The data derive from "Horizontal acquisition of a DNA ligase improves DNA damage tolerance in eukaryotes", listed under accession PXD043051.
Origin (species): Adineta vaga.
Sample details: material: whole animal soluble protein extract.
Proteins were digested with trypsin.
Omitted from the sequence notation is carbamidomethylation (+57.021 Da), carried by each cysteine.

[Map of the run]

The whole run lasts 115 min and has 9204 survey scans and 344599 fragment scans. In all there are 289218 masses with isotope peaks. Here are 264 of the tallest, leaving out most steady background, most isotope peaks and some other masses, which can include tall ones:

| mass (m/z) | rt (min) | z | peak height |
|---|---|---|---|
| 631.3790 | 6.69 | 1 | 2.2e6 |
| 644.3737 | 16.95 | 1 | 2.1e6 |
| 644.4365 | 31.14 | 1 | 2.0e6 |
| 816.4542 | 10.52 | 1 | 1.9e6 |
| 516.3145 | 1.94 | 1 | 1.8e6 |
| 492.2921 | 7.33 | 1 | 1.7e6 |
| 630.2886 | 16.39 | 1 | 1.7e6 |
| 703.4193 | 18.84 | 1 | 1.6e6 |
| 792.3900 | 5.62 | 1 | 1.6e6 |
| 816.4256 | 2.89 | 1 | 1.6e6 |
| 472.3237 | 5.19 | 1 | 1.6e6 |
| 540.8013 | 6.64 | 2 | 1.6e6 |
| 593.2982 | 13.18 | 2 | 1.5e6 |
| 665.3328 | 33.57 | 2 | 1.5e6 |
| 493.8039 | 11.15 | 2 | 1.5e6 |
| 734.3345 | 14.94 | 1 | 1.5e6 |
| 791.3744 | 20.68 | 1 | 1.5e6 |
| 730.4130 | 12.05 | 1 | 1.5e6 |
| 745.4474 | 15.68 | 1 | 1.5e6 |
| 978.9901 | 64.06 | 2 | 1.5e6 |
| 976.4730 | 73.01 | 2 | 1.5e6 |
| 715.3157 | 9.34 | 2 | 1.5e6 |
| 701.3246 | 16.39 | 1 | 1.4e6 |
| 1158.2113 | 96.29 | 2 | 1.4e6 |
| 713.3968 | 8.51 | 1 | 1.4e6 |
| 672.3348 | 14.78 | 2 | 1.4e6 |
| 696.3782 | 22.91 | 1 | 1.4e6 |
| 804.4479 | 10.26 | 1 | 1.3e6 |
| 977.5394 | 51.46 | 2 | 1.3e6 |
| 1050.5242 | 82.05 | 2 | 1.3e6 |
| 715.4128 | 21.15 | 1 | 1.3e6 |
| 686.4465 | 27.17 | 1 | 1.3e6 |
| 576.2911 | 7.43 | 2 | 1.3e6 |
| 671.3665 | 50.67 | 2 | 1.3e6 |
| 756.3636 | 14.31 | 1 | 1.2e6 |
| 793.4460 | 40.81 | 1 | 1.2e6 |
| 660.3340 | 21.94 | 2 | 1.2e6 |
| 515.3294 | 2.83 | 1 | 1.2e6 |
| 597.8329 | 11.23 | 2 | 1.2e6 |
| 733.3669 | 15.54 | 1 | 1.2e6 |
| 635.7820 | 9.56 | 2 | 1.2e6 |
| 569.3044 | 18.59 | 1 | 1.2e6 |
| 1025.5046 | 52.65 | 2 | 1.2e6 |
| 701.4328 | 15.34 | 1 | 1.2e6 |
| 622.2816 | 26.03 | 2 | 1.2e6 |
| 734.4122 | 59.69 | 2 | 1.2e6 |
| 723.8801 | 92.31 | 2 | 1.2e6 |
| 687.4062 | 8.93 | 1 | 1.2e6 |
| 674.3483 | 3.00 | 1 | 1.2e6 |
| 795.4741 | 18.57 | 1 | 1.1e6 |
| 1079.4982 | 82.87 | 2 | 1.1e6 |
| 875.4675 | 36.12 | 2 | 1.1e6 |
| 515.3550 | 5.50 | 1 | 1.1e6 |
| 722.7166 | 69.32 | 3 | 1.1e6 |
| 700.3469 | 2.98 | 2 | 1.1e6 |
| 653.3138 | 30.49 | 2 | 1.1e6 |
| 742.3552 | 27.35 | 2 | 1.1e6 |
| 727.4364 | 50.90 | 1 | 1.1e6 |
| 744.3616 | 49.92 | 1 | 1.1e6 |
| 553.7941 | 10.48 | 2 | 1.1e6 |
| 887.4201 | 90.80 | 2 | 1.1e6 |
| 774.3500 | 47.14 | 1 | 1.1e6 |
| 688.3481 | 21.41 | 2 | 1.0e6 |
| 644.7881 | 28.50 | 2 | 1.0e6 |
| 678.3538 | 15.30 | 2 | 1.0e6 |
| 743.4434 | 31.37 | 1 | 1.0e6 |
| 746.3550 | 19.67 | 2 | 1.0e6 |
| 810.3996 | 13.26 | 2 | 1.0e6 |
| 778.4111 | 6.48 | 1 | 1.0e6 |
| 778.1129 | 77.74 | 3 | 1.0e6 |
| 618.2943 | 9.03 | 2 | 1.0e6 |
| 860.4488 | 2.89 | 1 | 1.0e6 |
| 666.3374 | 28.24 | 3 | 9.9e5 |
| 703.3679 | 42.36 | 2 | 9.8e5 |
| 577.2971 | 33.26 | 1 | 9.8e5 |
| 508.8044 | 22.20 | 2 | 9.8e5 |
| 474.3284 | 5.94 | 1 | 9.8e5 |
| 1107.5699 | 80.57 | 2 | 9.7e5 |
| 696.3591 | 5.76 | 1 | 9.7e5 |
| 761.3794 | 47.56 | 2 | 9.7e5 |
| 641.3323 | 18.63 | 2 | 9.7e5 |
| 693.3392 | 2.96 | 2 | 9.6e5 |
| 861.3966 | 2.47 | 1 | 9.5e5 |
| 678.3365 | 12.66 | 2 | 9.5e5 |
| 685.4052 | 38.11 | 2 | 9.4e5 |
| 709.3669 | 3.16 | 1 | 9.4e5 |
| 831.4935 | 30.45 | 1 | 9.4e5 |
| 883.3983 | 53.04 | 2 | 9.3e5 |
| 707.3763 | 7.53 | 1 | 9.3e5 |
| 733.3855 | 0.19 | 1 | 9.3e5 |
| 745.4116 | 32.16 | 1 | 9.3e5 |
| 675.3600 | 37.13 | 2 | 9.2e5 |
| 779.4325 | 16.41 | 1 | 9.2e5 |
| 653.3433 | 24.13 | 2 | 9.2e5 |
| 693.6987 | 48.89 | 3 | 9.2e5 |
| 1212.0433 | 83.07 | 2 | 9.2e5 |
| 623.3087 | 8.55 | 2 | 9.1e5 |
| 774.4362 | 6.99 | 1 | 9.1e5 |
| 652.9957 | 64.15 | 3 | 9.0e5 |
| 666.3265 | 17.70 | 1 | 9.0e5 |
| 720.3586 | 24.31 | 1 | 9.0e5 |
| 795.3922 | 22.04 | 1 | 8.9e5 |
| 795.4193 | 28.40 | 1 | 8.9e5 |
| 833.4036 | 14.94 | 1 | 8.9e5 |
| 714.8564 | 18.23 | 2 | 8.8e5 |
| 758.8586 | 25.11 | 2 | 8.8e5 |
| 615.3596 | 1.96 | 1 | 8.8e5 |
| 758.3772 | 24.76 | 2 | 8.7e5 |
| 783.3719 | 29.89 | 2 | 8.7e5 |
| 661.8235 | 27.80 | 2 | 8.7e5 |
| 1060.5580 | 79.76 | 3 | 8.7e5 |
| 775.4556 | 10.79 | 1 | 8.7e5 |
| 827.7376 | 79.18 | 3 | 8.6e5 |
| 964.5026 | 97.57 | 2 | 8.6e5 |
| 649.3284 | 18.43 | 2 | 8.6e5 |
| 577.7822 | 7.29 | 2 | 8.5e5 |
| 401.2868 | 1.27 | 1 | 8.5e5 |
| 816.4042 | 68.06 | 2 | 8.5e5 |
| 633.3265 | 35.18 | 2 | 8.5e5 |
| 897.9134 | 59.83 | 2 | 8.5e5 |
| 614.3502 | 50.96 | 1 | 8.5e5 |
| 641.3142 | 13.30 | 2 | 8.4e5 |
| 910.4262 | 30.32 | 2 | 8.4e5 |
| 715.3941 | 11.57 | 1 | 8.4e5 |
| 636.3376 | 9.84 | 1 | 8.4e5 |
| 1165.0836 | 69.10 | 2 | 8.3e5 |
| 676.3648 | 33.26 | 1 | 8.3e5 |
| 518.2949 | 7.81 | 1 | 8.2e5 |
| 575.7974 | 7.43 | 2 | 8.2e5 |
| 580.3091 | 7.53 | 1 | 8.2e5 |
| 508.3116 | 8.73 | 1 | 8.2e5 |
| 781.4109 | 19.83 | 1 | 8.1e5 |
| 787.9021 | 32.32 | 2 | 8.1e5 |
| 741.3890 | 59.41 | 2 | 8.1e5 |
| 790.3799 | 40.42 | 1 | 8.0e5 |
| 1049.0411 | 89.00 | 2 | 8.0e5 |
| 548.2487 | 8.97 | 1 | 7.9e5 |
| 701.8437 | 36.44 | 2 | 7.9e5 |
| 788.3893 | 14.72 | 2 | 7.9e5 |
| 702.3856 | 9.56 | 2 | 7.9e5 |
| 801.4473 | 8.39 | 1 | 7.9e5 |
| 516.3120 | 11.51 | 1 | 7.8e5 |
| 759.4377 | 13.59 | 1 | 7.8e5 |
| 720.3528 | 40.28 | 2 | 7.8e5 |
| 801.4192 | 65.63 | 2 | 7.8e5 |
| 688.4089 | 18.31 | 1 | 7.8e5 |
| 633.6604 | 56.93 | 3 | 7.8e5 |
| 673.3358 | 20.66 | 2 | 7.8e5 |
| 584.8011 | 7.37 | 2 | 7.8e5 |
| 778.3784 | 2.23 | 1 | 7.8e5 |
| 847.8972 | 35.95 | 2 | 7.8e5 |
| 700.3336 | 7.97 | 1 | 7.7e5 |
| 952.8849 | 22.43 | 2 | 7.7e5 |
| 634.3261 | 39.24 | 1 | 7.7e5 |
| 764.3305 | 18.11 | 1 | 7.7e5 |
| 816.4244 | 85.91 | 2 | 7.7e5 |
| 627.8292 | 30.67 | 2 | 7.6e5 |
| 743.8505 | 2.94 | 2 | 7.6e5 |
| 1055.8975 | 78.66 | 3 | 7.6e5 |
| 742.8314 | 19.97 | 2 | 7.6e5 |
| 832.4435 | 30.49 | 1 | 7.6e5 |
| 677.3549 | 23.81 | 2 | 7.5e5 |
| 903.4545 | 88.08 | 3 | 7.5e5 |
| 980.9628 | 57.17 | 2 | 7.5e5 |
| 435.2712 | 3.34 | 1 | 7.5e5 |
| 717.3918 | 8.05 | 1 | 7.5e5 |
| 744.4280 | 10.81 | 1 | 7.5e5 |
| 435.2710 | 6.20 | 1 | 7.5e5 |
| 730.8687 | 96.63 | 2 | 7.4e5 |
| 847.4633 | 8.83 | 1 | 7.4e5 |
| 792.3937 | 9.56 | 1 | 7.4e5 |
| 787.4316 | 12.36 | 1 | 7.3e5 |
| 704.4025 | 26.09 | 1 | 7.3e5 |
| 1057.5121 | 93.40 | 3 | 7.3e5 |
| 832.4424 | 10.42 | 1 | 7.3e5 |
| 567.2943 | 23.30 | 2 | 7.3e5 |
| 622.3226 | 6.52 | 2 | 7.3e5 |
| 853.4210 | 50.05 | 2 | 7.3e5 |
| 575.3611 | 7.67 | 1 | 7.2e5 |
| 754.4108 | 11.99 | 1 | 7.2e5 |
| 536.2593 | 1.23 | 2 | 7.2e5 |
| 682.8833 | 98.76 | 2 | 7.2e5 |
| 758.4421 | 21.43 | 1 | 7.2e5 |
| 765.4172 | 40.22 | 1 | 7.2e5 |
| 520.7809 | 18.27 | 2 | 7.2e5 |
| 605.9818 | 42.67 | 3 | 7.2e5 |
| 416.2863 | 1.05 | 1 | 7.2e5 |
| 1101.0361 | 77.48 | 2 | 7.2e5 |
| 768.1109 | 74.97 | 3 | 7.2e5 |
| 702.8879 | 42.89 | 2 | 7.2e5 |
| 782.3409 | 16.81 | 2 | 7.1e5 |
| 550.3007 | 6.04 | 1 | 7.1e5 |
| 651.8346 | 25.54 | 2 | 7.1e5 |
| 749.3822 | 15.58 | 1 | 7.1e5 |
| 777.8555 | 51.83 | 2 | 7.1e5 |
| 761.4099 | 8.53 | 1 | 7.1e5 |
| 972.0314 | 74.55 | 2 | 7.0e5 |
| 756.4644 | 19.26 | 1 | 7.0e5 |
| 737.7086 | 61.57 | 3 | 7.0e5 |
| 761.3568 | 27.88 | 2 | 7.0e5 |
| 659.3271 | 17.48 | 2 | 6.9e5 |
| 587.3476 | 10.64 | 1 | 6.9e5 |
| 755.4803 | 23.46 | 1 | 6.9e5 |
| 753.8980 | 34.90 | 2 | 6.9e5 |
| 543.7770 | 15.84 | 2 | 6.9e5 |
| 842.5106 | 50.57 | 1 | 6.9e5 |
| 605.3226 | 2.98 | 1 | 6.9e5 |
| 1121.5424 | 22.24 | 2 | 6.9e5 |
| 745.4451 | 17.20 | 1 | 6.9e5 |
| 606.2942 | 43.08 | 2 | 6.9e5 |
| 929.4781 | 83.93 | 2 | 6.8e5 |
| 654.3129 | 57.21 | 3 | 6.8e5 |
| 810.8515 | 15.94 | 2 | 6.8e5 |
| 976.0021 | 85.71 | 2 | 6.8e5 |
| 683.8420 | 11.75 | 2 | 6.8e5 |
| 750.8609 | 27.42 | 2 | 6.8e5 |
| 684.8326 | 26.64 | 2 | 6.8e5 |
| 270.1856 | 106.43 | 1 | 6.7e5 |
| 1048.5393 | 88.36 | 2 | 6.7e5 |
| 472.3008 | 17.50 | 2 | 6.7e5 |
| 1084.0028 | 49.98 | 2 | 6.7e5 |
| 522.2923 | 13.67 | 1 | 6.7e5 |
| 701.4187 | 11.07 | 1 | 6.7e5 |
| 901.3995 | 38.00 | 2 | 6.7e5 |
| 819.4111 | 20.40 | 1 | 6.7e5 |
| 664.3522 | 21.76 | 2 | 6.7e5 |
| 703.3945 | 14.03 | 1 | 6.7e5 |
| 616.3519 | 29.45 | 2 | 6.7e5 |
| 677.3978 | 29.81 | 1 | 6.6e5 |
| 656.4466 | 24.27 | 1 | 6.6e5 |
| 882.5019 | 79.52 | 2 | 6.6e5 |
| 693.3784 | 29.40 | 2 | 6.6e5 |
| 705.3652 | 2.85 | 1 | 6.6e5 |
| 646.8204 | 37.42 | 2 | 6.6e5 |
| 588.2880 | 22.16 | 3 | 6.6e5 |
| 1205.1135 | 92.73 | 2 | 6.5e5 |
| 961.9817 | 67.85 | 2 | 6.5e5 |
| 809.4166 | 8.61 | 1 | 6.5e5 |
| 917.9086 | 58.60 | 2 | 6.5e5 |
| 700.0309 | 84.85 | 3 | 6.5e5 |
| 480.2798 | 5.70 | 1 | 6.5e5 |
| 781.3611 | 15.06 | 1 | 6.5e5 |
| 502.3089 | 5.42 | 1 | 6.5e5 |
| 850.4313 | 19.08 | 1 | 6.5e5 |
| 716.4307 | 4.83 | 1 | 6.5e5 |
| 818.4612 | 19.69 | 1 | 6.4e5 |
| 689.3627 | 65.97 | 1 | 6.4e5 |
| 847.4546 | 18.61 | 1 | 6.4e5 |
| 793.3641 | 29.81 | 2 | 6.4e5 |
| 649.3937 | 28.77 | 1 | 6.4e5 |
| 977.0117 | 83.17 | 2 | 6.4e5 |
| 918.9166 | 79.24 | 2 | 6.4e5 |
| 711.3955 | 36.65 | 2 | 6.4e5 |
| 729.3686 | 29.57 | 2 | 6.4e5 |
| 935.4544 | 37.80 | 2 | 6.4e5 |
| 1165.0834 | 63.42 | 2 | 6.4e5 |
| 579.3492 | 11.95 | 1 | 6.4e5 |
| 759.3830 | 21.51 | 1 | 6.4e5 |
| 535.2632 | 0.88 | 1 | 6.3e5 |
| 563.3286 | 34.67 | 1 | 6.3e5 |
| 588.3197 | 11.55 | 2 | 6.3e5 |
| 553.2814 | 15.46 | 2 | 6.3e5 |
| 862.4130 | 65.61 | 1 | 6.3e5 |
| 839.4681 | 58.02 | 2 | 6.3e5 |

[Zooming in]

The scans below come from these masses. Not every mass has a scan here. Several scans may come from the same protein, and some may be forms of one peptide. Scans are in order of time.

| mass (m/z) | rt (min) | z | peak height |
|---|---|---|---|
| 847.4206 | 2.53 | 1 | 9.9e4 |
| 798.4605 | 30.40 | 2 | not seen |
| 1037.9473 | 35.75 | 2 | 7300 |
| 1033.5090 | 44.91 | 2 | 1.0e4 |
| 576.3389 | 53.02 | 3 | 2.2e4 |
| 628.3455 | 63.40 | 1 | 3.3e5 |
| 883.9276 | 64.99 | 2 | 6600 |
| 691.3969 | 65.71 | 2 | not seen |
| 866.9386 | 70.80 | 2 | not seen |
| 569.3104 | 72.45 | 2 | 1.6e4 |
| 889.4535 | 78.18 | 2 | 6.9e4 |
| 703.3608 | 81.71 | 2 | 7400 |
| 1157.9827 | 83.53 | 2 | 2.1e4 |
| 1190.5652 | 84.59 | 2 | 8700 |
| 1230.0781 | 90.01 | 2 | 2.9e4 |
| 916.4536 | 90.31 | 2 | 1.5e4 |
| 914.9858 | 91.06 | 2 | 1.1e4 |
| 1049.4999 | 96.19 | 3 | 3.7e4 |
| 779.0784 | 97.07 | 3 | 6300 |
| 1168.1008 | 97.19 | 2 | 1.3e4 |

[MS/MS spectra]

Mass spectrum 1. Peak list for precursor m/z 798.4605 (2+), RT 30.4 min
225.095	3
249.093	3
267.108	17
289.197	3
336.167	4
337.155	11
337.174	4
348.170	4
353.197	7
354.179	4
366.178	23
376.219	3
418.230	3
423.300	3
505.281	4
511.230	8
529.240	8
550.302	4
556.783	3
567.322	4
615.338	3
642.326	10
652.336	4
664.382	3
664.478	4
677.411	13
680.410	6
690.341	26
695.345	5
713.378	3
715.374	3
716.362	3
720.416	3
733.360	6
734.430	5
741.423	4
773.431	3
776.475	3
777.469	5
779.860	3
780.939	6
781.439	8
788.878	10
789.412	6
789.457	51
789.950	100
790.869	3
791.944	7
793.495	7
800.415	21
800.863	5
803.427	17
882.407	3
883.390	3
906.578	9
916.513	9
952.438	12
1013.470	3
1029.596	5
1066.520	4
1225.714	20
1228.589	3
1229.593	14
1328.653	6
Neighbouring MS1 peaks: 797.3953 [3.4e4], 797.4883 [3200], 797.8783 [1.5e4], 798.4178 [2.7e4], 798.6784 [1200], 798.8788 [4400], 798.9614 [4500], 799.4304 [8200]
Peptide candidates:
  QNKPVLLIGEQGTAK	99%
Assigned peaks: b3-H2O (353.20), b3-NH3 (354.18), y4 (376.22), PVLL internal (423.30), b5-NH3 (550.30), b5 (567.32), y13++ (677.41), b6 (680.41), y7 (690.34), y14++ (734.43), b7-NH3 (776.48), precursor-H2O++ (789.46), precursor-NH3++ (789.95), b7 (793.50), y8 (803.43), b8 (906.58), y9 (916.51), y10 (1029.60), y12 (1225.71)

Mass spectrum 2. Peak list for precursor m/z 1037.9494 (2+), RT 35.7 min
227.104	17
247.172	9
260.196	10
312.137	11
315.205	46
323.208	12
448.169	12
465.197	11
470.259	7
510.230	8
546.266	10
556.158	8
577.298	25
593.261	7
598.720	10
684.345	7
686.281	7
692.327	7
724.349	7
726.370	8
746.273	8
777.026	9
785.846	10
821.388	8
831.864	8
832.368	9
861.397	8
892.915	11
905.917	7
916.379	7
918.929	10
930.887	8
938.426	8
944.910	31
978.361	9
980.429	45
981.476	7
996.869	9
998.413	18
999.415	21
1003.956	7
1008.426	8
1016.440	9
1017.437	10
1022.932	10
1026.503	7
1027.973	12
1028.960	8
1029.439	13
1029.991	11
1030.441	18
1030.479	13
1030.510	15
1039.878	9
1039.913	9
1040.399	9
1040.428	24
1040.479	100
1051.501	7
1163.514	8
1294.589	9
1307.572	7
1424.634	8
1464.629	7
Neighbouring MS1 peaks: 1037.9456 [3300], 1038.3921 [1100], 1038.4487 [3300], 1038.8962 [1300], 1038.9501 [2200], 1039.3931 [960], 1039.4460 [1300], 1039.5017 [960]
Peptide candidates:
  DAPEPTGDEREDADFDAPK	99%
Assigned peaks: y3 (315.21), y5 (577.30), b6-H2O (593.26), y6 (692.33), y15++ (831.86), y15++ M+1 (832.37), b17++ (916.38), y17++ (944.91), y18++ (980.43), precursor-H2O++ (1028.96), precursor-NH3++ (1029.44), y10 (1163.51), y13 (1464.63)

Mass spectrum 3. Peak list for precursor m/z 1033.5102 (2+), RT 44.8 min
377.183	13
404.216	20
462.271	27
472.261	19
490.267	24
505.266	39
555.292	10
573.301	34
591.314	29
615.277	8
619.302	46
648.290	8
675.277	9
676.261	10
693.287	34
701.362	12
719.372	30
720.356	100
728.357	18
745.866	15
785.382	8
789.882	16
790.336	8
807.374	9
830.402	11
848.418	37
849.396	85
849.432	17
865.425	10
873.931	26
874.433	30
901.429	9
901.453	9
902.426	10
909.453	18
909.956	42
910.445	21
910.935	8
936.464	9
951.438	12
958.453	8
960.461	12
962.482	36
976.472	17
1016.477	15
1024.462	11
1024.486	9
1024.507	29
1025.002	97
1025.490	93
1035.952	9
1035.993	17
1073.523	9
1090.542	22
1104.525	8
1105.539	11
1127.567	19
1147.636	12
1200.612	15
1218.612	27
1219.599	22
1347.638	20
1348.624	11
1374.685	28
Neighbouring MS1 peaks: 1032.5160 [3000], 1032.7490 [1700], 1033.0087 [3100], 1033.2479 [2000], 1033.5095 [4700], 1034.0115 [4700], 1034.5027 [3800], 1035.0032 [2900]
Peptide candidates:
  TFAGLTQEQQLETNTQEK	99%
Assigned peaks: b4 (377.18), y3 (404.22), a5 (462.27), b5-H2O (472.26), b5 (490.27), y4 (505.27), b6-H2O (573.30), b6 (591.31), y5 (619.30), b7-H2O (701.36), b7 (719.37), y6 (720.36), b8-H2O (830.40), b8 (848.42), y7 (849.40), y15-NH3++ (865.43), y15++ (873.93), y15++ M+1 (874.43), y16++ (909.45), b9-H2O (958.45), y8 (962.48), b9 (976.47), precursor-H2O++ (1024.51), precursor-NH3++ (1025.00), y9-NH3 (1073.52), y9 (1090.54), b10 (1104.53), b11-NH3 (1200.61), y10 (1218.61), y11 (1347.64)

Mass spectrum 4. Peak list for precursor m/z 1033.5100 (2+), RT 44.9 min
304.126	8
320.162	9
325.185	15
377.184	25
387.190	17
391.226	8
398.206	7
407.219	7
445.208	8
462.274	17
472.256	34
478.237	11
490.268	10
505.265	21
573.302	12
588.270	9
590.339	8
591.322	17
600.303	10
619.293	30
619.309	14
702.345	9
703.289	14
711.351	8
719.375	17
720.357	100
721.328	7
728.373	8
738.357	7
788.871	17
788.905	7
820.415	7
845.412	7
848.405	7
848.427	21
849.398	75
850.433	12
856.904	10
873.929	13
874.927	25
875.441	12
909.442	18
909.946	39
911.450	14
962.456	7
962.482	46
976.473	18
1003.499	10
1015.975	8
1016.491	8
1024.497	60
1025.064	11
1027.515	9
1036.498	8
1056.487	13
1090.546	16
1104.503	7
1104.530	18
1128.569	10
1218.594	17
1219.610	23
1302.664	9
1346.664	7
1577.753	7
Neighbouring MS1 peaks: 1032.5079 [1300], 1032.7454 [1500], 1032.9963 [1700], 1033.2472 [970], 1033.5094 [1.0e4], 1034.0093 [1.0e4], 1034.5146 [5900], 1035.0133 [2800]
The same precursor as scan 3 and at about the same time. The peaks in common include that scan's y5, y6, y7, y8, y9, y10, y15++ and y16++.
Peptide candidates:
  TFAGLTQEQQLETNTQEK	99%
Assigned peaks: b3 (320.16), b4 (377.18), y3-NH3 (387.19), TNTQ internal (445.21), a5 (462.27), b5-H2O (472.26), b5 (490.27), y4 (505.27), b6-H2O (573.30), b6 (591.32), y5 (619.31), b7-NH3 (702.35), b7 (719.38), y6 (720.36), y12++ (738.36), y13++ (788.87), y14++ (845.41), b8 (848.41), y7 (849.40), y15++ (873.93), y16++ (909.44), y8 (962.48), b9 (976.47), precursor-H2O++ (1024.50), y9 (1090.55), b10 (1104.53), y10 (1218.59), b12 (1346.66)

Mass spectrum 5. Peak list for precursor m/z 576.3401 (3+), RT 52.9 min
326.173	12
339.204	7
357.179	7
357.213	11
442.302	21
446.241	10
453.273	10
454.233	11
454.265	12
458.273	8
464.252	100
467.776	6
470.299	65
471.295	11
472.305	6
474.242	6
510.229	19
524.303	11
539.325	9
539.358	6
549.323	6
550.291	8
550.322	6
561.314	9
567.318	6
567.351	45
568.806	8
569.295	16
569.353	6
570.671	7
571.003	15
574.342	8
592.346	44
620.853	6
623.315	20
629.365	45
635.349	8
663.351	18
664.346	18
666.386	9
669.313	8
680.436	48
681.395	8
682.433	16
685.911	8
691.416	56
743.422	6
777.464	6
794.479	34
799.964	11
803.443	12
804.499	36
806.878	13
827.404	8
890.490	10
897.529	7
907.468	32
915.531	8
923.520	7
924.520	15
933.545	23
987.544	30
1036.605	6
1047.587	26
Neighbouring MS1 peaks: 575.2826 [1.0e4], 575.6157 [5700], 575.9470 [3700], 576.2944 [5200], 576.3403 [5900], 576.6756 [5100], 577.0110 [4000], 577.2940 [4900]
Peptide candidates:
  KLDIPINEIVKPGYK	99%
Assigned peaks: DIP internal (326.17), b3-H2O (339.20), INE internal (357.18), b3 (357.21), a4 (442.30), y4-H2O (446.24), b4-NH3 (453.27), PINE internal (454.23), y8-H2O++ (458.27), y4 (464.25), b4 (470.30), a5 (539.36), b5-NH3 (550.32), PINEI internal (567.32), b5 (567.35), precursor-NH3+++ (570.67), precursor-NH3+++ M+1 (571.00), y5 (592.35), y11-NH3++ (620.85), y11++ (629.37), PINEIV internal (666.39), b6 (680.44), y12++ (685.91), y6 (691.42), y13++ (743.42), b7 (794.48), y14++ (799.96), y7 (804.50), y8-H2O (915.53), b8 (923.52), y8 (933.55), b9 (1036.61), y9 (1047.59)

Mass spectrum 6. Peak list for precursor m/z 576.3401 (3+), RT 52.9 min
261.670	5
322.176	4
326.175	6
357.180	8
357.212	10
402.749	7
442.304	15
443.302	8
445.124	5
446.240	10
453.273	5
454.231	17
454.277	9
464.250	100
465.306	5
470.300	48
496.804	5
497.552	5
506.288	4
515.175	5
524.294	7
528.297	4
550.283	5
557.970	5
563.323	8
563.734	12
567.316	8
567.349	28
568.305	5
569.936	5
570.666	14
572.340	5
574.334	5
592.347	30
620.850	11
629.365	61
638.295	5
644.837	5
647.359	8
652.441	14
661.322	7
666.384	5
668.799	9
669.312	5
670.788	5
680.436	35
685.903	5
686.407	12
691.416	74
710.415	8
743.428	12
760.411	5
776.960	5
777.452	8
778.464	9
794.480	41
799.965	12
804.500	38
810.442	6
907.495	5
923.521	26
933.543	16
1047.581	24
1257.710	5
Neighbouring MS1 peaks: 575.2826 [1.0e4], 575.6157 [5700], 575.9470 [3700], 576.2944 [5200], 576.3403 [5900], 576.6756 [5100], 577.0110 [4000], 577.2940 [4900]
The same precursor as scan 5 and at about the same time. Shared peaks include that scan's y6, y7, y8, y9, y11++, y12++, y13++ and y14++.
Peptide candidates:
  KLDIPINEIVKPGYK	99%
Assigned peaks: DIP internal (326.18), INE internal (357.18), b3 (357.21), y7++ (402.75), a4 (442.30), y4-H2O (446.24), b4-NH3 (453.27), PINE internal (454.23), y4 (464.25), b4 (470.30), y9++ (524.29), PINEI internal (567.32), b5 (567.35), precursor-NH3+++ (570.67), y5 (592.35), y11-NH3++ (620.85), y11++ (629.37), a6 (652.44), PINEIV internal (666.38), b6 (680.44), y12++ (685.90), y6 (691.42), y13++ (743.43), b7-NH3 (777.45), b7 (794.48), y14++ (799.97), y7 (804.50), b8 (923.52), y8 (933.54), y9 (1047.58), y11 (1257.71)

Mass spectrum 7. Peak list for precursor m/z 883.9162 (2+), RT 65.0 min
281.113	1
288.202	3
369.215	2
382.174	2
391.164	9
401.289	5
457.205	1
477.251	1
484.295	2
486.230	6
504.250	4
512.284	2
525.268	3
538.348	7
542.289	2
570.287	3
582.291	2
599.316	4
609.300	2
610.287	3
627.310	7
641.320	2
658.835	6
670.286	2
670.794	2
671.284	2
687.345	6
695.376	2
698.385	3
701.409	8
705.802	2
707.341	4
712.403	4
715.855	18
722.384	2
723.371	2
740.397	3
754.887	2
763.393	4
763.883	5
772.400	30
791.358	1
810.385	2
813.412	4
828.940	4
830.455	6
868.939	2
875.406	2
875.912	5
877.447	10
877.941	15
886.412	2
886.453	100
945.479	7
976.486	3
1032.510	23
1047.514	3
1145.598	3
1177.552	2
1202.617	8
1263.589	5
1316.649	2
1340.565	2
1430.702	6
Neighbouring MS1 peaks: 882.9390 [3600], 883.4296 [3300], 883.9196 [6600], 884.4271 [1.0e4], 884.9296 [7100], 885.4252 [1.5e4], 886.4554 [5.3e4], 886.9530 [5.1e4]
Peptide candidates:
  FNELSEAYDVLSDHK	90%
Assigned peaks: y3-NH3 (382.17), b3 (391.16), y4 (486.23), b4 (504.25), y5-NH3 (582.29), y5 (599.32), y6 (698.39), b7 (791.36), y14++ (810.39), y7 (813.41), precursor-NH3++ (875.41), y8 (976.49), y9 (1047.51), y11 (1263.59)

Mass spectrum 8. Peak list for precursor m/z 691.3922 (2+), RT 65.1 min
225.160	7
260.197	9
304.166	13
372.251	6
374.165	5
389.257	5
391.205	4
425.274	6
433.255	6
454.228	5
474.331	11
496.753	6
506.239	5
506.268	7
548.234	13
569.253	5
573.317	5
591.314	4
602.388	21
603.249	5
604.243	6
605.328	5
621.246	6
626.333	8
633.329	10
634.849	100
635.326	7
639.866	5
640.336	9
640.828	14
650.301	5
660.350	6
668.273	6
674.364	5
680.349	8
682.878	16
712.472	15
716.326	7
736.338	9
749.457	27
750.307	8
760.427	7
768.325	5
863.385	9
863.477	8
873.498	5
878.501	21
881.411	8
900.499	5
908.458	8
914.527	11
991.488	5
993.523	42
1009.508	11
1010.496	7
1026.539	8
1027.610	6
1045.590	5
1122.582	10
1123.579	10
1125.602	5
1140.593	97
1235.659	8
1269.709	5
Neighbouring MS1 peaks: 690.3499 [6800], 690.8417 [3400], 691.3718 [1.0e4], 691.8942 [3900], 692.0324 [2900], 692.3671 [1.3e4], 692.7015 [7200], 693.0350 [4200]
Peptide candidates:
  IKFDEFQTLIK	99%
Assigned peaks: b2-NH3 (225.16), y2 (260.20), b3 (389.26), y4 (474.33), y5 (602.39), a5 (605.33), y10-NH3++ (626.33), b5 (633.33), y10++ (634.85), precursor-NH3++ (682.88), y6 (749.46), y7 (878.50), b7 (908.46), b8-H2O (991.49), y8 (993.52), b8 (1009.51), b9 (1122.58), y9-NH3 (1123.58), y9 (1140.59), b10 (1235.66)

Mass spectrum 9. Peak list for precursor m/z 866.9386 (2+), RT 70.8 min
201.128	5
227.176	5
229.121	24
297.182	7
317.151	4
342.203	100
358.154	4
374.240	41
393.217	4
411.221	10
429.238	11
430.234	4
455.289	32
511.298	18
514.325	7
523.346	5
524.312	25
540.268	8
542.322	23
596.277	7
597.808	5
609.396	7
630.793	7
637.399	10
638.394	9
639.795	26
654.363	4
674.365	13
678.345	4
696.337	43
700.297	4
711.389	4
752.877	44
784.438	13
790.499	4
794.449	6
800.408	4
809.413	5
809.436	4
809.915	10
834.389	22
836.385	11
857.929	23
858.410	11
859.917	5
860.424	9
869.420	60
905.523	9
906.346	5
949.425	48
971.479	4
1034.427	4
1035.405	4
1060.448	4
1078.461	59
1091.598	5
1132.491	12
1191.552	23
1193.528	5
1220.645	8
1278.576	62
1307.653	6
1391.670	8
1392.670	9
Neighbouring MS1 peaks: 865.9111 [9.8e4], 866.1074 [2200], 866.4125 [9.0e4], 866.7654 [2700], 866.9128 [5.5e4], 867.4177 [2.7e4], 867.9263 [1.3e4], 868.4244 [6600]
Peptide candidates:
  DLLLSLEDCYHGAVK	99%
Assigned peaks: LL internal (227.18), b2 (229.12), b3 (342.20), YHG internal (358.15), y4 (374.24), b4 (455.29), y5 (511.30), a5 (514.33), b5-H2O (524.31), b5 (542.32), y10++ (596.28), y11-H2O++ (630.79), b6-H2O (637.40), y11++ (639.80), y6 (674.37), y12++ (696.34), y13++ (752.88), b7 (784.44), y14-H2O++ (800.41), y14++ (809.41), y7 (834.39), precursor-H2O++ (857.93), precursor-NH3++ (858.41), y8 (949.43), y9-H2O (1060.45), y9 (1078.46), y10 (1191.55), y11 (1278.58), y12 (1391.67), y12 M+1 (1392.67)

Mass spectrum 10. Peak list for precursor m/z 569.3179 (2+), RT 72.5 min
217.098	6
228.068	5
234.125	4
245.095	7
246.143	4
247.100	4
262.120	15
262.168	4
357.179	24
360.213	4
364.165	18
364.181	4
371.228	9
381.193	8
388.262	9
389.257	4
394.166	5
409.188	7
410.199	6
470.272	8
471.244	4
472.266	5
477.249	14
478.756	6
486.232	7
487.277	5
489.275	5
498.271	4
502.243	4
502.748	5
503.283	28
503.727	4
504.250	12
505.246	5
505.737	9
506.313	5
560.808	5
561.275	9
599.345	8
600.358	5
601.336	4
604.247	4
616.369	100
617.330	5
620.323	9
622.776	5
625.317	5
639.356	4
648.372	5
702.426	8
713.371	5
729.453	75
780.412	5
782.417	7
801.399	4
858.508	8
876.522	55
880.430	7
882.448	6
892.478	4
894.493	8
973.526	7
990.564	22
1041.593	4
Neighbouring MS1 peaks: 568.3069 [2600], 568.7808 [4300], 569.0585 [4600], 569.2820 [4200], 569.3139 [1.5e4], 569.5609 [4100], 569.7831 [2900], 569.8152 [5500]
Peptide candidates:
  FNFLLDQIK	99%
Assigned peaks: a2 (234.13), b2-NH3 (245.10), b2 (262.12), LDQ internal (357.18), y3-NH3 (371.23), a3 (381.19), b3 (409.19), y8-NH3++ (487.28), FLLD internal (489.28), y4 (503.28), b4-NH3 (505.25), precursor-NH3++ (560.81), y5-NH3 (599.35), y5 (616.37), y6 (729.45), y7-H2O (858.51), y7 (876.52), b8-H2O (973.53), y8 (990.56)

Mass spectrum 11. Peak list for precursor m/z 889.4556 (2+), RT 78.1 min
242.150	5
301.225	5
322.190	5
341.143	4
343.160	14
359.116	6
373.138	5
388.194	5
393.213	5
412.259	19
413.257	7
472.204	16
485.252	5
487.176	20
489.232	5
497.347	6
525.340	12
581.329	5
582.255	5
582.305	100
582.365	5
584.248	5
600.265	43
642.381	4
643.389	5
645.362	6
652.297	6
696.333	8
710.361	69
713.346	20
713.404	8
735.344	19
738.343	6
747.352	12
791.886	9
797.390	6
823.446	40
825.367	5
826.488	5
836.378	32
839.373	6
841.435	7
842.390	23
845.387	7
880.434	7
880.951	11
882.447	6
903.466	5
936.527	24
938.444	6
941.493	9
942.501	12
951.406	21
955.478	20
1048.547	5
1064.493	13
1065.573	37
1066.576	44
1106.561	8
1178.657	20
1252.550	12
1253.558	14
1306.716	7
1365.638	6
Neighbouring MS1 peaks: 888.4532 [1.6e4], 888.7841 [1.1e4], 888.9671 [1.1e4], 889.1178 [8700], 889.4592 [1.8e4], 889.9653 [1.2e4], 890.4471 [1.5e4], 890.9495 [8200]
Peptide candidates:
  INDEQIELLQPYFR	99%
Assigned peaks: QI internal (242.15), y2 (322.19), b3 (343.16), DEQ internal (373.14), b4 (472.20), y3 (485.25), NDEQ internal (487.18), b5-H2O (582.26), y4 (582.31), b5 (600.27), y5 (710.36), b6 (713.35), y6 (823.45), b7-NH3 (825.37), b7 (842.39), precursor-NH3++ (880.95), y7 (936.53), b8-NH3 (938.44), b8 (955.48), y8-NH3 (1048.55), y8 (1065.57), y8 M+1 (1066.58), y9 (1178.66), y10 (1306.72)

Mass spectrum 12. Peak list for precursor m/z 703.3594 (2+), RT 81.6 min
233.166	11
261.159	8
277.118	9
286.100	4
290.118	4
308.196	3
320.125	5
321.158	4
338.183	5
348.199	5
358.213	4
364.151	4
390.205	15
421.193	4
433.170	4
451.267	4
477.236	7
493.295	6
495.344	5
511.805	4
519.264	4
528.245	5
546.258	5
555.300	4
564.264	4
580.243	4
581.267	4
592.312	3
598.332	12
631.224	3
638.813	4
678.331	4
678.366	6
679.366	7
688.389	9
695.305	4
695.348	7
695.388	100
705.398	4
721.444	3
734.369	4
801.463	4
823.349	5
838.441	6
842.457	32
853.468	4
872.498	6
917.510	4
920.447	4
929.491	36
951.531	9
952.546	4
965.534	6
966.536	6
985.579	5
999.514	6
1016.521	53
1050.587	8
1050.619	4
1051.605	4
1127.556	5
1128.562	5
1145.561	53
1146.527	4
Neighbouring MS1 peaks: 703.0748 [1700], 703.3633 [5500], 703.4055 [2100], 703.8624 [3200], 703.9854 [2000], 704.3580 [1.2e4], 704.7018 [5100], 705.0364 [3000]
Peptide candidates:
  LFESSFPFIYR	99%
Assigned peaks: a2 (233.17), b2 (261.16), FE internal (277.12), y2-NH3 (321.16), y2 (338.18), y5++ (348.20), PFI internal (358.21), FES internal (364.15), b3 (390.21), y3 (451.27), b4 (477.24), b5-H2O (546.26), b5 (564.26), y4 (598.33), y5-NH3 (678.37), y5 (695.39), y6 (842.46), y7 (929.49), y8 (1016.52), y9-H2O (1127.56), y9-H2O M+1 (1128.56), y9 (1145.56)

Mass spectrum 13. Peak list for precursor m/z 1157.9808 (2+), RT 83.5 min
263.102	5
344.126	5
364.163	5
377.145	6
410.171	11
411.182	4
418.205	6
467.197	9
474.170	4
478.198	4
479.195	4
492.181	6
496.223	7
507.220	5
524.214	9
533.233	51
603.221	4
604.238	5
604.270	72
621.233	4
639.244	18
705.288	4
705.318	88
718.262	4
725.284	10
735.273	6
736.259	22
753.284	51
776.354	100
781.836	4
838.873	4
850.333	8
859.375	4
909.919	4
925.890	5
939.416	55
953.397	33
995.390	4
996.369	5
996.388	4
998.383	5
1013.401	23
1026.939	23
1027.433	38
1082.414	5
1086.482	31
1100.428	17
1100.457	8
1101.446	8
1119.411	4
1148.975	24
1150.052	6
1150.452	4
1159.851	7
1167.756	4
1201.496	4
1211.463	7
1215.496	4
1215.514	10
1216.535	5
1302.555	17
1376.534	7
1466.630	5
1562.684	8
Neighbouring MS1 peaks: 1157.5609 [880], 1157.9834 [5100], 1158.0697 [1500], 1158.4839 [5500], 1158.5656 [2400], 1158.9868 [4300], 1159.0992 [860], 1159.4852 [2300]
Peptide candidates:
  DFFGGDNPYSEFYATADQDR	99%
Assigned peaks: b2 (263.10), FGGD internal (377.15), b3 (410.17), y3 (418.21), b4 (467.20), a5 (496.22), b5 (524.21), y4 (533.23), y5 (604.27), b6-H2O (621.23), b6 (639.24), y6 (705.32), a7 (725.28), b7-H2O (735.27), b7-NH3 (736.26), b7 (753.28), y7 (776.35), y13++ (781.84), y14++ (838.87), b8 (850.33), y8 (939.42), y17++ (953.40), b9-H2O (995.39), b9-NH3 (996.37), b9-H2O M+1 (996.39), b9 (1013.40), y18++ (1026.94), y18++ M+1 (1027.43), b10-H2O (1082.41), y9 (1086.48), b10 (1100.43), y19++ (1100.46), precursor-H2O++ (1148.98), b11-H2O (1211.46), y10 (1215.51), y11 (1302.56), b12 (1376.53), y13 (1562.68)

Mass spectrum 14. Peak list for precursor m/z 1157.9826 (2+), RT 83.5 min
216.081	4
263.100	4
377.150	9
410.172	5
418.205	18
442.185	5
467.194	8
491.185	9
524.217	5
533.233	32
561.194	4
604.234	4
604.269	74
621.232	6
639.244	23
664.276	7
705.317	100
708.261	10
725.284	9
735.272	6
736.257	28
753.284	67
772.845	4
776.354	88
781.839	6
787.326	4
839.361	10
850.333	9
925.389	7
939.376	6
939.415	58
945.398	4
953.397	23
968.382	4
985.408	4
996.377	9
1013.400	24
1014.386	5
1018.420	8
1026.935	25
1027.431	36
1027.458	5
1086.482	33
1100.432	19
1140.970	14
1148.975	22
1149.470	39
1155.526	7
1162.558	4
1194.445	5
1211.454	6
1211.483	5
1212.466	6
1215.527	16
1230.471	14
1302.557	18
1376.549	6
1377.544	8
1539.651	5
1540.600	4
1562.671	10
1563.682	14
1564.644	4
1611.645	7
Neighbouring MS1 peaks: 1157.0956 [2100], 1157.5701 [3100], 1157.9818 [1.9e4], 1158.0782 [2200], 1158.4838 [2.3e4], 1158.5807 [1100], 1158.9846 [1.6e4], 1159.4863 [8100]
The same precursor as scan 13 and at about the same time. Shared peaks include scan 13's y8, y9, y10, y11, y13, y13++, y17++ and y18++.
Peptide candidates:
  DFFGGDNPYSEFYATADQDR	99%
Assigned peaks: b2 (263.10), b3 (410.17), y3 (418.21), b4 (467.19), b5 (524.22), y4 (533.23), y5 (604.27), b6-H2O (621.23), b6 (639.24), y6 (705.32), a7 (725.28), b7-H2O (735.27), b7-NH3 (736.26), b7 (753.28), y13-H2O++ (772.85), y7 (776.35), y13++ (781.84), PYSEFY internal (787.33), b8 (850.33), y8 (939.42), y17++ (953.40), a9 (985.41), b9-NH3 (996.38), b9 (1013.40), y18-NH3++ (1018.42), y18++ (1026.94), y18++ M+1 (1027.43), y9 (1086.48), b10 (1100.43), precursor-H2O++ (1148.98), precursor-NH3++ (1149.47), b11-H2O (1211.45), b11-NH3 (1212.47), y10 (1215.53), y11 (1302.56), b12 (1376.55), b12 M+1 (1377.54), y13 (1562.67), y13 M+1 (1563.68)

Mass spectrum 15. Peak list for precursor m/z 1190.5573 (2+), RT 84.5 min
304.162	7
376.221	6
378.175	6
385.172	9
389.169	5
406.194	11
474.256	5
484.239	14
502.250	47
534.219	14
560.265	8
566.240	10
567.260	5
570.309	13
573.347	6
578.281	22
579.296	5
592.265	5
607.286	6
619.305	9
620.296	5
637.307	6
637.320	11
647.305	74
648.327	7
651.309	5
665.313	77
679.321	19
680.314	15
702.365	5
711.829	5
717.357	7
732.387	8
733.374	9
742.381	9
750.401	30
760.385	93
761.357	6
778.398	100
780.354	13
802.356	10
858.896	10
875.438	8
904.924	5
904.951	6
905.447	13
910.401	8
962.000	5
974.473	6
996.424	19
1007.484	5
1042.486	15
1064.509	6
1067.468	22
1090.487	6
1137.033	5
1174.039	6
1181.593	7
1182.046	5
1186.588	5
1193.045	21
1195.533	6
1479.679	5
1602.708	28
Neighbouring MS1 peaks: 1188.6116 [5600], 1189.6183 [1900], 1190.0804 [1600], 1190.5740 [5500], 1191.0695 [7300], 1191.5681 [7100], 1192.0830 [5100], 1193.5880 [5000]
Peptide candidates:
  SISDIYLPFFQASETSWGSDK isolated at M+2	65%
  SISDIYLPFFQ[Deamidated]ASETSWGSDK isolated at M+1	15%
Assigned peaks, assuming the first: b4-H2O (385.17), y4-NH3 (389.17), y4 (406.19), y5 (592.27), b6 (679.32), y7 (780.35), y9 (996.42), y10 (1067.47), y20-H2O++ (1137.03), y11 (1195.53)

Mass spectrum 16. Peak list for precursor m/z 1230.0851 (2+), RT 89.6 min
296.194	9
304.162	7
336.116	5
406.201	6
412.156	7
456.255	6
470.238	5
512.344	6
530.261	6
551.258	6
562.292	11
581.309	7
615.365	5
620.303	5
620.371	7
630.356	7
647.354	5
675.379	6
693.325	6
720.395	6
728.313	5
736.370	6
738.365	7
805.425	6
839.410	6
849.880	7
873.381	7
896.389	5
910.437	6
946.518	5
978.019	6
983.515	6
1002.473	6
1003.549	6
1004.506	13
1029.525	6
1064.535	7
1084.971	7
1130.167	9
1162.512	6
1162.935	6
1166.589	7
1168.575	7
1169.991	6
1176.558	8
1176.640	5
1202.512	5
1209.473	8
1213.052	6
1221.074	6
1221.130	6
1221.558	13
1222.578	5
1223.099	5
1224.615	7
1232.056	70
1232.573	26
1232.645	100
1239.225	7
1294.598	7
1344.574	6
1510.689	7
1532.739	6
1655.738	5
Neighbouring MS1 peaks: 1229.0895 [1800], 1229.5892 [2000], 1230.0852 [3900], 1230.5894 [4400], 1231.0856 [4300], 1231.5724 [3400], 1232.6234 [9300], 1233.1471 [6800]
Peptide candidates:
  YGDLIIEFDVEYPNSLNSDQK	90%
Assigned peaks: b3 (336.12), b5 (562.29), b6 (675.38), y9 (1002.47), precursor-H2O++ (1221.07), precursor-NH3++ (1221.56), b11 (1294.60), y14 (1655.74)

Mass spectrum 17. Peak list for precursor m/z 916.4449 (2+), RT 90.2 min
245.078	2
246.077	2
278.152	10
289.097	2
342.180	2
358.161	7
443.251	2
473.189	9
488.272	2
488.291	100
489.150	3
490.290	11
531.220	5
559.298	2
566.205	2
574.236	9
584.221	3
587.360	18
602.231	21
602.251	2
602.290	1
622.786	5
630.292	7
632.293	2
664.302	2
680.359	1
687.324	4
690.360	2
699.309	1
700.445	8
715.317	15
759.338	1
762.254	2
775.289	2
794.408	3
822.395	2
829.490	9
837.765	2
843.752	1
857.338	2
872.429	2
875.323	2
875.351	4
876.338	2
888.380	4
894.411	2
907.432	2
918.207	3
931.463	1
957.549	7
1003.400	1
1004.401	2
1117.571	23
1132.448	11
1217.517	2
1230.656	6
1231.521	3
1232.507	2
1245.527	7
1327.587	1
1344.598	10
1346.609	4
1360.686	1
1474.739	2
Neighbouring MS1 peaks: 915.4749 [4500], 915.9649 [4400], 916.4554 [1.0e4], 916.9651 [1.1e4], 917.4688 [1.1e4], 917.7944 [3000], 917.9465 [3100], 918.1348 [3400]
Peptide candidates:
  DEIDEICQELVPIMK	99%
Assigned peaks: b2 (245.08), y2 (278.15), CQ internal (289.10), b3 (358.16), b4 (473.19), y4 (488.29), y9++ (559.30), a5 (574.24), b5-H2O (584.22), y5 (587.36), b5 (602.23), y11++ (680.36), a6 (687.32), y6 (700.45), b6 (715.32), y13++ (794.41), y7 (829.49), b7-H2O (857.34), b7 (875.35), precursor-H2O++ (907.43), y8 (957.55), b8 (1003.40), b8 M+1 (1004.40), y9 (1117.57), b9 (1132.45), y10 (1230.66), b10 (1245.53), b11-NH3 (1327.59), b11 (1344.60), y12 (1474.74)

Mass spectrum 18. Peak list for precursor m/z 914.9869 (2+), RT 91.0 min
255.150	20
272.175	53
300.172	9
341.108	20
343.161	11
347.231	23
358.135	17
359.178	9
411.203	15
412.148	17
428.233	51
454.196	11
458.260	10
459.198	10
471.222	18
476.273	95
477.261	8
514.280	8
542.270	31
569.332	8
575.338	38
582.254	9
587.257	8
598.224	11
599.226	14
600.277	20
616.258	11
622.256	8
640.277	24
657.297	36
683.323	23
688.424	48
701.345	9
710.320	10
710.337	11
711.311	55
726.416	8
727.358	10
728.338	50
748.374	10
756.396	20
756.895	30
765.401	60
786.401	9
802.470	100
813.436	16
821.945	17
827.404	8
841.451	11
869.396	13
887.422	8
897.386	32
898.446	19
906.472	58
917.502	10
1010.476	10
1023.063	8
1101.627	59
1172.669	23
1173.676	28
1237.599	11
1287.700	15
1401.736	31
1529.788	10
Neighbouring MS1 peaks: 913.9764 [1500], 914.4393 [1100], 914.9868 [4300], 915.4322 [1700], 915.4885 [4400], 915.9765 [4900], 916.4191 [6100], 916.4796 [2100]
Peptide candidates:
  WLQNDAWLNLVELSK	99%
Assigned peaks: a2 (272.18), b2 (300.17), y3 (347.23), QND internal (358.14), b3-NH3 (411.20), b3 (428.23), y4-H2O (458.26), LQND internal (471.22), y4 (476.27), a4 (514.28), b4 (542.27), y5 (575.34), b5-NH3 (640.28), b5 (657.30), y6 (688.42), b6-H2O (710.32), b6-NH3 (711.31), b6 (728.34), y13-H2O++ (756.40), y13-NH3++ (756.90), y13++ (765.40), y7 (802.47), y14-NH3++ (813.44), y14++ (821.95), b7-NH3 (897.39), precursor-NH3++ (906.47), b8-NH3 (1010.48), y9 (1101.63), y10 (1172.67), y10 M+1 (1173.68), b10-NH3 (1237.60), y11 (1287.70), y12 (1401.74), y13 (1529.79)

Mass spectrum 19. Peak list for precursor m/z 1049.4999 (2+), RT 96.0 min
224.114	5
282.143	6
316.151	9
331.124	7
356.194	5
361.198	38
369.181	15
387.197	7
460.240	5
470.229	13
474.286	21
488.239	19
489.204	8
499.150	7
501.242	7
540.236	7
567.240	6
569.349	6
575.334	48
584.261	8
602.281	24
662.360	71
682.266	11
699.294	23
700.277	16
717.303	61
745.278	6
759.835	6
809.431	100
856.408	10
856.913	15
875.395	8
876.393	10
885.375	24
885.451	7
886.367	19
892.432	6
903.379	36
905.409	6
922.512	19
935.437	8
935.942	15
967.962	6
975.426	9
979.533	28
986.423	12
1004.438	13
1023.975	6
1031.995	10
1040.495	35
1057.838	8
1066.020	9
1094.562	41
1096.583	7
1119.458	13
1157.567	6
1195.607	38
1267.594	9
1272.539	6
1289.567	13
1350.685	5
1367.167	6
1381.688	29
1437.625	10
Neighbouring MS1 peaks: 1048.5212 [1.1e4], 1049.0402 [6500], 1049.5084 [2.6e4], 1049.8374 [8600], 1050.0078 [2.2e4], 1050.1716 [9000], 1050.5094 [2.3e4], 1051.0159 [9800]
Peptide candidates:
  LDSATNDWTDGIFSTLWR	99%
Assigned peaks: b3 (316.15), TND internal (331.12), y2 (361.20), b4-H2O (369.18), a5 (460.24), b5-H2O (470.23), y3 (474.29), b5 (488.24), y4 (575.33), b6-H2O (584.26), b6 (602.28), y5 (662.36), b7-H2O (699.29), b7-NH3 (700.28), b7 (717.30), y6 (809.43), y14++ (856.41), y14++ M+1 (856.91), b8-H2O (885.38), b8-NH3 (886.37), b8 (903.38), y7 (922.51), y16++ (935.44), y16++ M+1 (935.94), y8 (979.53), b9-H2O (986.42), b9 (1004.44), precursor-H2O++ (1040.50), y9 (1094.56), b10 (1119.46), y10 (1195.61), b12-NH3 (1272.54), b12 (1289.57), y11 (1381.69)

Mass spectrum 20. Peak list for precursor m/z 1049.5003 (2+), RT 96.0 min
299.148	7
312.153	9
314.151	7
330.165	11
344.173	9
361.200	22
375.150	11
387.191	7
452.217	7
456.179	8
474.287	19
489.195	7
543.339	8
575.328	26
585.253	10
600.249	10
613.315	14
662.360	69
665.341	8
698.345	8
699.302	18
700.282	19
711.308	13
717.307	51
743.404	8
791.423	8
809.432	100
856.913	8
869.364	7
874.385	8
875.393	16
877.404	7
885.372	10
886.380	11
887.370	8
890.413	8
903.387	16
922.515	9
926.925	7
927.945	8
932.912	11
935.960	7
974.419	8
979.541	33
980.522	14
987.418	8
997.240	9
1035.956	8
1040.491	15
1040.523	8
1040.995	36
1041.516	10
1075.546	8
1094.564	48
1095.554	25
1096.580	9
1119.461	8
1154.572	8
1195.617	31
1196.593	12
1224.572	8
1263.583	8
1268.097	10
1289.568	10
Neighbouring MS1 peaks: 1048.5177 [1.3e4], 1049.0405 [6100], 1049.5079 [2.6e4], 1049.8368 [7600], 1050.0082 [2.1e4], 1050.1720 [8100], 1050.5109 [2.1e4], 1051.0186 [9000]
The same precursor as scan 19 and at about the same time. Shared peaks include that scan's y3, y4, y5, y6, y7, y8, y9 and y10.
Peptide candidates:
  LDSATNDWTDGIFSTLWR	99%
Assigned peaks: y2-NH3 (344.17), y2 (361.20), DSAT internal (375.15), b4 (387.19), y3 (474.29), y4 (575.33), b6-NH3 (585.25), y5 (662.36), b7-H2O (699.30), b7-NH3 (700.28), b7 (717.31), y6-H2O (791.42), y6 (809.43), a8 (875.39), b8-H2O (885.37), b8-H2O M+1 (886.38), b8 (903.39), y7 (922.52), y16-NH3++ (926.93), y8 (979.54), b9-NH3 (987.42), precursor-H2O++ (1040.49), precursor-NH3++ (1041.00), y9 (1094.56), b10 (1119.46), y10 (1195.62), b12 (1289.57)

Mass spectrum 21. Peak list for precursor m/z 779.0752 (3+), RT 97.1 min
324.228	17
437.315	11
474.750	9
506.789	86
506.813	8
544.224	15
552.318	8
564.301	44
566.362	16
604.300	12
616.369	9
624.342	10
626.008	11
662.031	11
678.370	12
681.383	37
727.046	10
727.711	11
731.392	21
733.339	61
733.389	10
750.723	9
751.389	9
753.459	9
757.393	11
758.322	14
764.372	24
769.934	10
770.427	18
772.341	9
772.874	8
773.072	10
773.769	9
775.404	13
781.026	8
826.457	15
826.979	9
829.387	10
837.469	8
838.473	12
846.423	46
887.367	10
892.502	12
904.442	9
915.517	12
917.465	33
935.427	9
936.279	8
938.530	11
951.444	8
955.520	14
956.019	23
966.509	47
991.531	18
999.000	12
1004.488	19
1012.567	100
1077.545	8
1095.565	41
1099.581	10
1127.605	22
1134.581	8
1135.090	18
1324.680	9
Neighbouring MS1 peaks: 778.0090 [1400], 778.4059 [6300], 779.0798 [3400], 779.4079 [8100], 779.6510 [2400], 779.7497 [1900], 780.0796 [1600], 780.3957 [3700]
Peptide candidates:
  PLLIEDVGEELDPALDNILEK	99%
Assigned peaks: b3 (324.23), b4 (437.32), y9++ (506.79), y10++ (564.30), b5 (566.36), y5 (616.37), b6 (681.38), y6 (731.39), precursor-H2O+++ (773.07), y7-H2O (826.46), b8 (837.47), y8 (915.52), b9 (966.51), y9 (1012.57), b10-H2O (1077.55), b10 (1095.57), y10 (1127.61)

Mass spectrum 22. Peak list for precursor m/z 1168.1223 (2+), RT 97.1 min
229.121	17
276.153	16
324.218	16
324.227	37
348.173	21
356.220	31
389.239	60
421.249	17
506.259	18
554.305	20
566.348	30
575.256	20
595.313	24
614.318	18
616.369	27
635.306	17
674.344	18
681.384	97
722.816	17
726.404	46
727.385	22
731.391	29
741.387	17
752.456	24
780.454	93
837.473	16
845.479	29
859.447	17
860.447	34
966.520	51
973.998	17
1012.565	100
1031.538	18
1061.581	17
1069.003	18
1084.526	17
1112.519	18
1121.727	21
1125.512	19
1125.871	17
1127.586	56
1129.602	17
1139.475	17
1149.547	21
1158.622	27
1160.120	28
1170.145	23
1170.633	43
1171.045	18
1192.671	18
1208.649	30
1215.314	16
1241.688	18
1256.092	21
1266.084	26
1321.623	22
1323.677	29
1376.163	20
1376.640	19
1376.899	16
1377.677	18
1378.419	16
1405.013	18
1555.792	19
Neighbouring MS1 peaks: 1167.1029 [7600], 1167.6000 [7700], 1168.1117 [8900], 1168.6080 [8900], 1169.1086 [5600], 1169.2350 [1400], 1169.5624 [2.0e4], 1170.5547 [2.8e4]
The same neutral mass as scan 21, in a different charge state and at about the same time. Shared peaks include scan 21's b5, b6, b8, b9, y5, y6, y9 and y10.
Peptide candidates:
  PLLIEDVGEELDPALDNILEK	99%
Assigned peaks: LD internal (229.12), y2 (276.15), b3 (324.23), LIE internal (356.22), y3 (389.24), b5 (566.35), y5 (616.37), b6 (681.38), y6 (731.39), a7 (752.46), b7 (780.45), b8 (837.47), b9 (966.52), y9 (1012.57), y10 (1127.59), b11 (1208.65), b12 (1323.68), y14 (1555.79)

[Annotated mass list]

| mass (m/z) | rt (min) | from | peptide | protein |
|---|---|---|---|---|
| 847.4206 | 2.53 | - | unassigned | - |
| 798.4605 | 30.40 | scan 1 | QNKPVLLIGEQGTAK | AAA+ ATPase domain-containing protein (A0A814HT08) |
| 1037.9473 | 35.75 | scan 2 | DAPEPTGDEREDADFDAPK | AAA+ ATPase domain-containing protein (A0A814HT08) |
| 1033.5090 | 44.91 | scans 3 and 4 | TFAGLTQEQQLETNTQEK | AAA+ ATPase domain-containing protein (A0A814HT08) |
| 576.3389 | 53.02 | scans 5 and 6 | KLDIPINEIVKPGYK | J domain-containing protein (A0A813XKK1) |
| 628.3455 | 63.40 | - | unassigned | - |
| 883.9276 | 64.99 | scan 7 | FNELSEAYDVLSDHK | J domain-containing protein (A0A813XKK1) |
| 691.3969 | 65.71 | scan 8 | IKFDEFQTLIK | AAA+ ATPase domain-containing protein (A0A814HT08) |
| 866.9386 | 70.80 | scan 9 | DLLLSLEDCYHGAVK | J domain-containing protein (A0A813XKK1) |
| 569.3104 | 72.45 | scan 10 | FNFLLDQIK | AAA+ ATPase domain-containing protein (A0A814HT08) |
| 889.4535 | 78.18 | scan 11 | INDEQIELLQPYFR | AAA+ ATPase domain-containing protein (A0A814HT08) |
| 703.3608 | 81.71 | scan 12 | LFESSFPFIYR | AAA+ ATPase domain-containing protein (A0A814HT08) |
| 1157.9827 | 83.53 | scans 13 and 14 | DFFGGDNPYSEFYATADQDR | a variant or close relative of J domain-containing protein (A0A813XKK1) |
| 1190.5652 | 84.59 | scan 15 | SISDIYLPFFQASETSWGSDK isolated at M+2 (uncertain) | AAA+ ATPase domain-containing protein (A0A814HT08) |
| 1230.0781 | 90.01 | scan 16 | YGDLIIEFDVEYPNSLNSDQK | J domain-containing protein (A0A813XKK1) |
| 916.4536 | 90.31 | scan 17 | DEIDEICQELVPIMK | AAA+ ATPase domain-containing protein (A0A814HT08) |
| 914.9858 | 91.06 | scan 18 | WLQNDAWLNLVELSK | AAA+ ATPase domain-containing protein (A0A814HT08) |
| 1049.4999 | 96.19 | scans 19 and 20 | LDSATNDWTDGIFSTLWR | AAA+ ATPase domain-containing protein (A0A814HT08) |
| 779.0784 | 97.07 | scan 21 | PLLIEDVGEELDPALDNILEK | AAA+ ATPase domain-containing protein (A0A814HT08) |
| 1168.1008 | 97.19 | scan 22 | PLLIEDVGEELDPALDNILEK | AAA+ ATPase domain-containing protein (A0A814HT08) |

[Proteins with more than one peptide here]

- Scans 1, 2, 3, 4, 8, 10, 11, 12, 15, 17, 18, 19, 20, 21 and 22: 12 peptides of AAA+ ATPase domain-containing protein (IZO911_LOCUS18391, A0A814HT08, Adineta steineri). These scans cover residues 187-207, 313-321, 2381-2398, 2504-2514, 2663-2677, 2956-2974, 3122-3136, 3454-3467, 3800-3820, 4064-4074, 4092-4106 and 4320-4337 of its 4795 residues.
- Scans 5, 6, 7, 9, 13, 14 and 16: 5 peptides of J domain-containing protein (EDS130_LOCUS8381, A0A813XKK1, Adineta ricciae) or of its close relatives.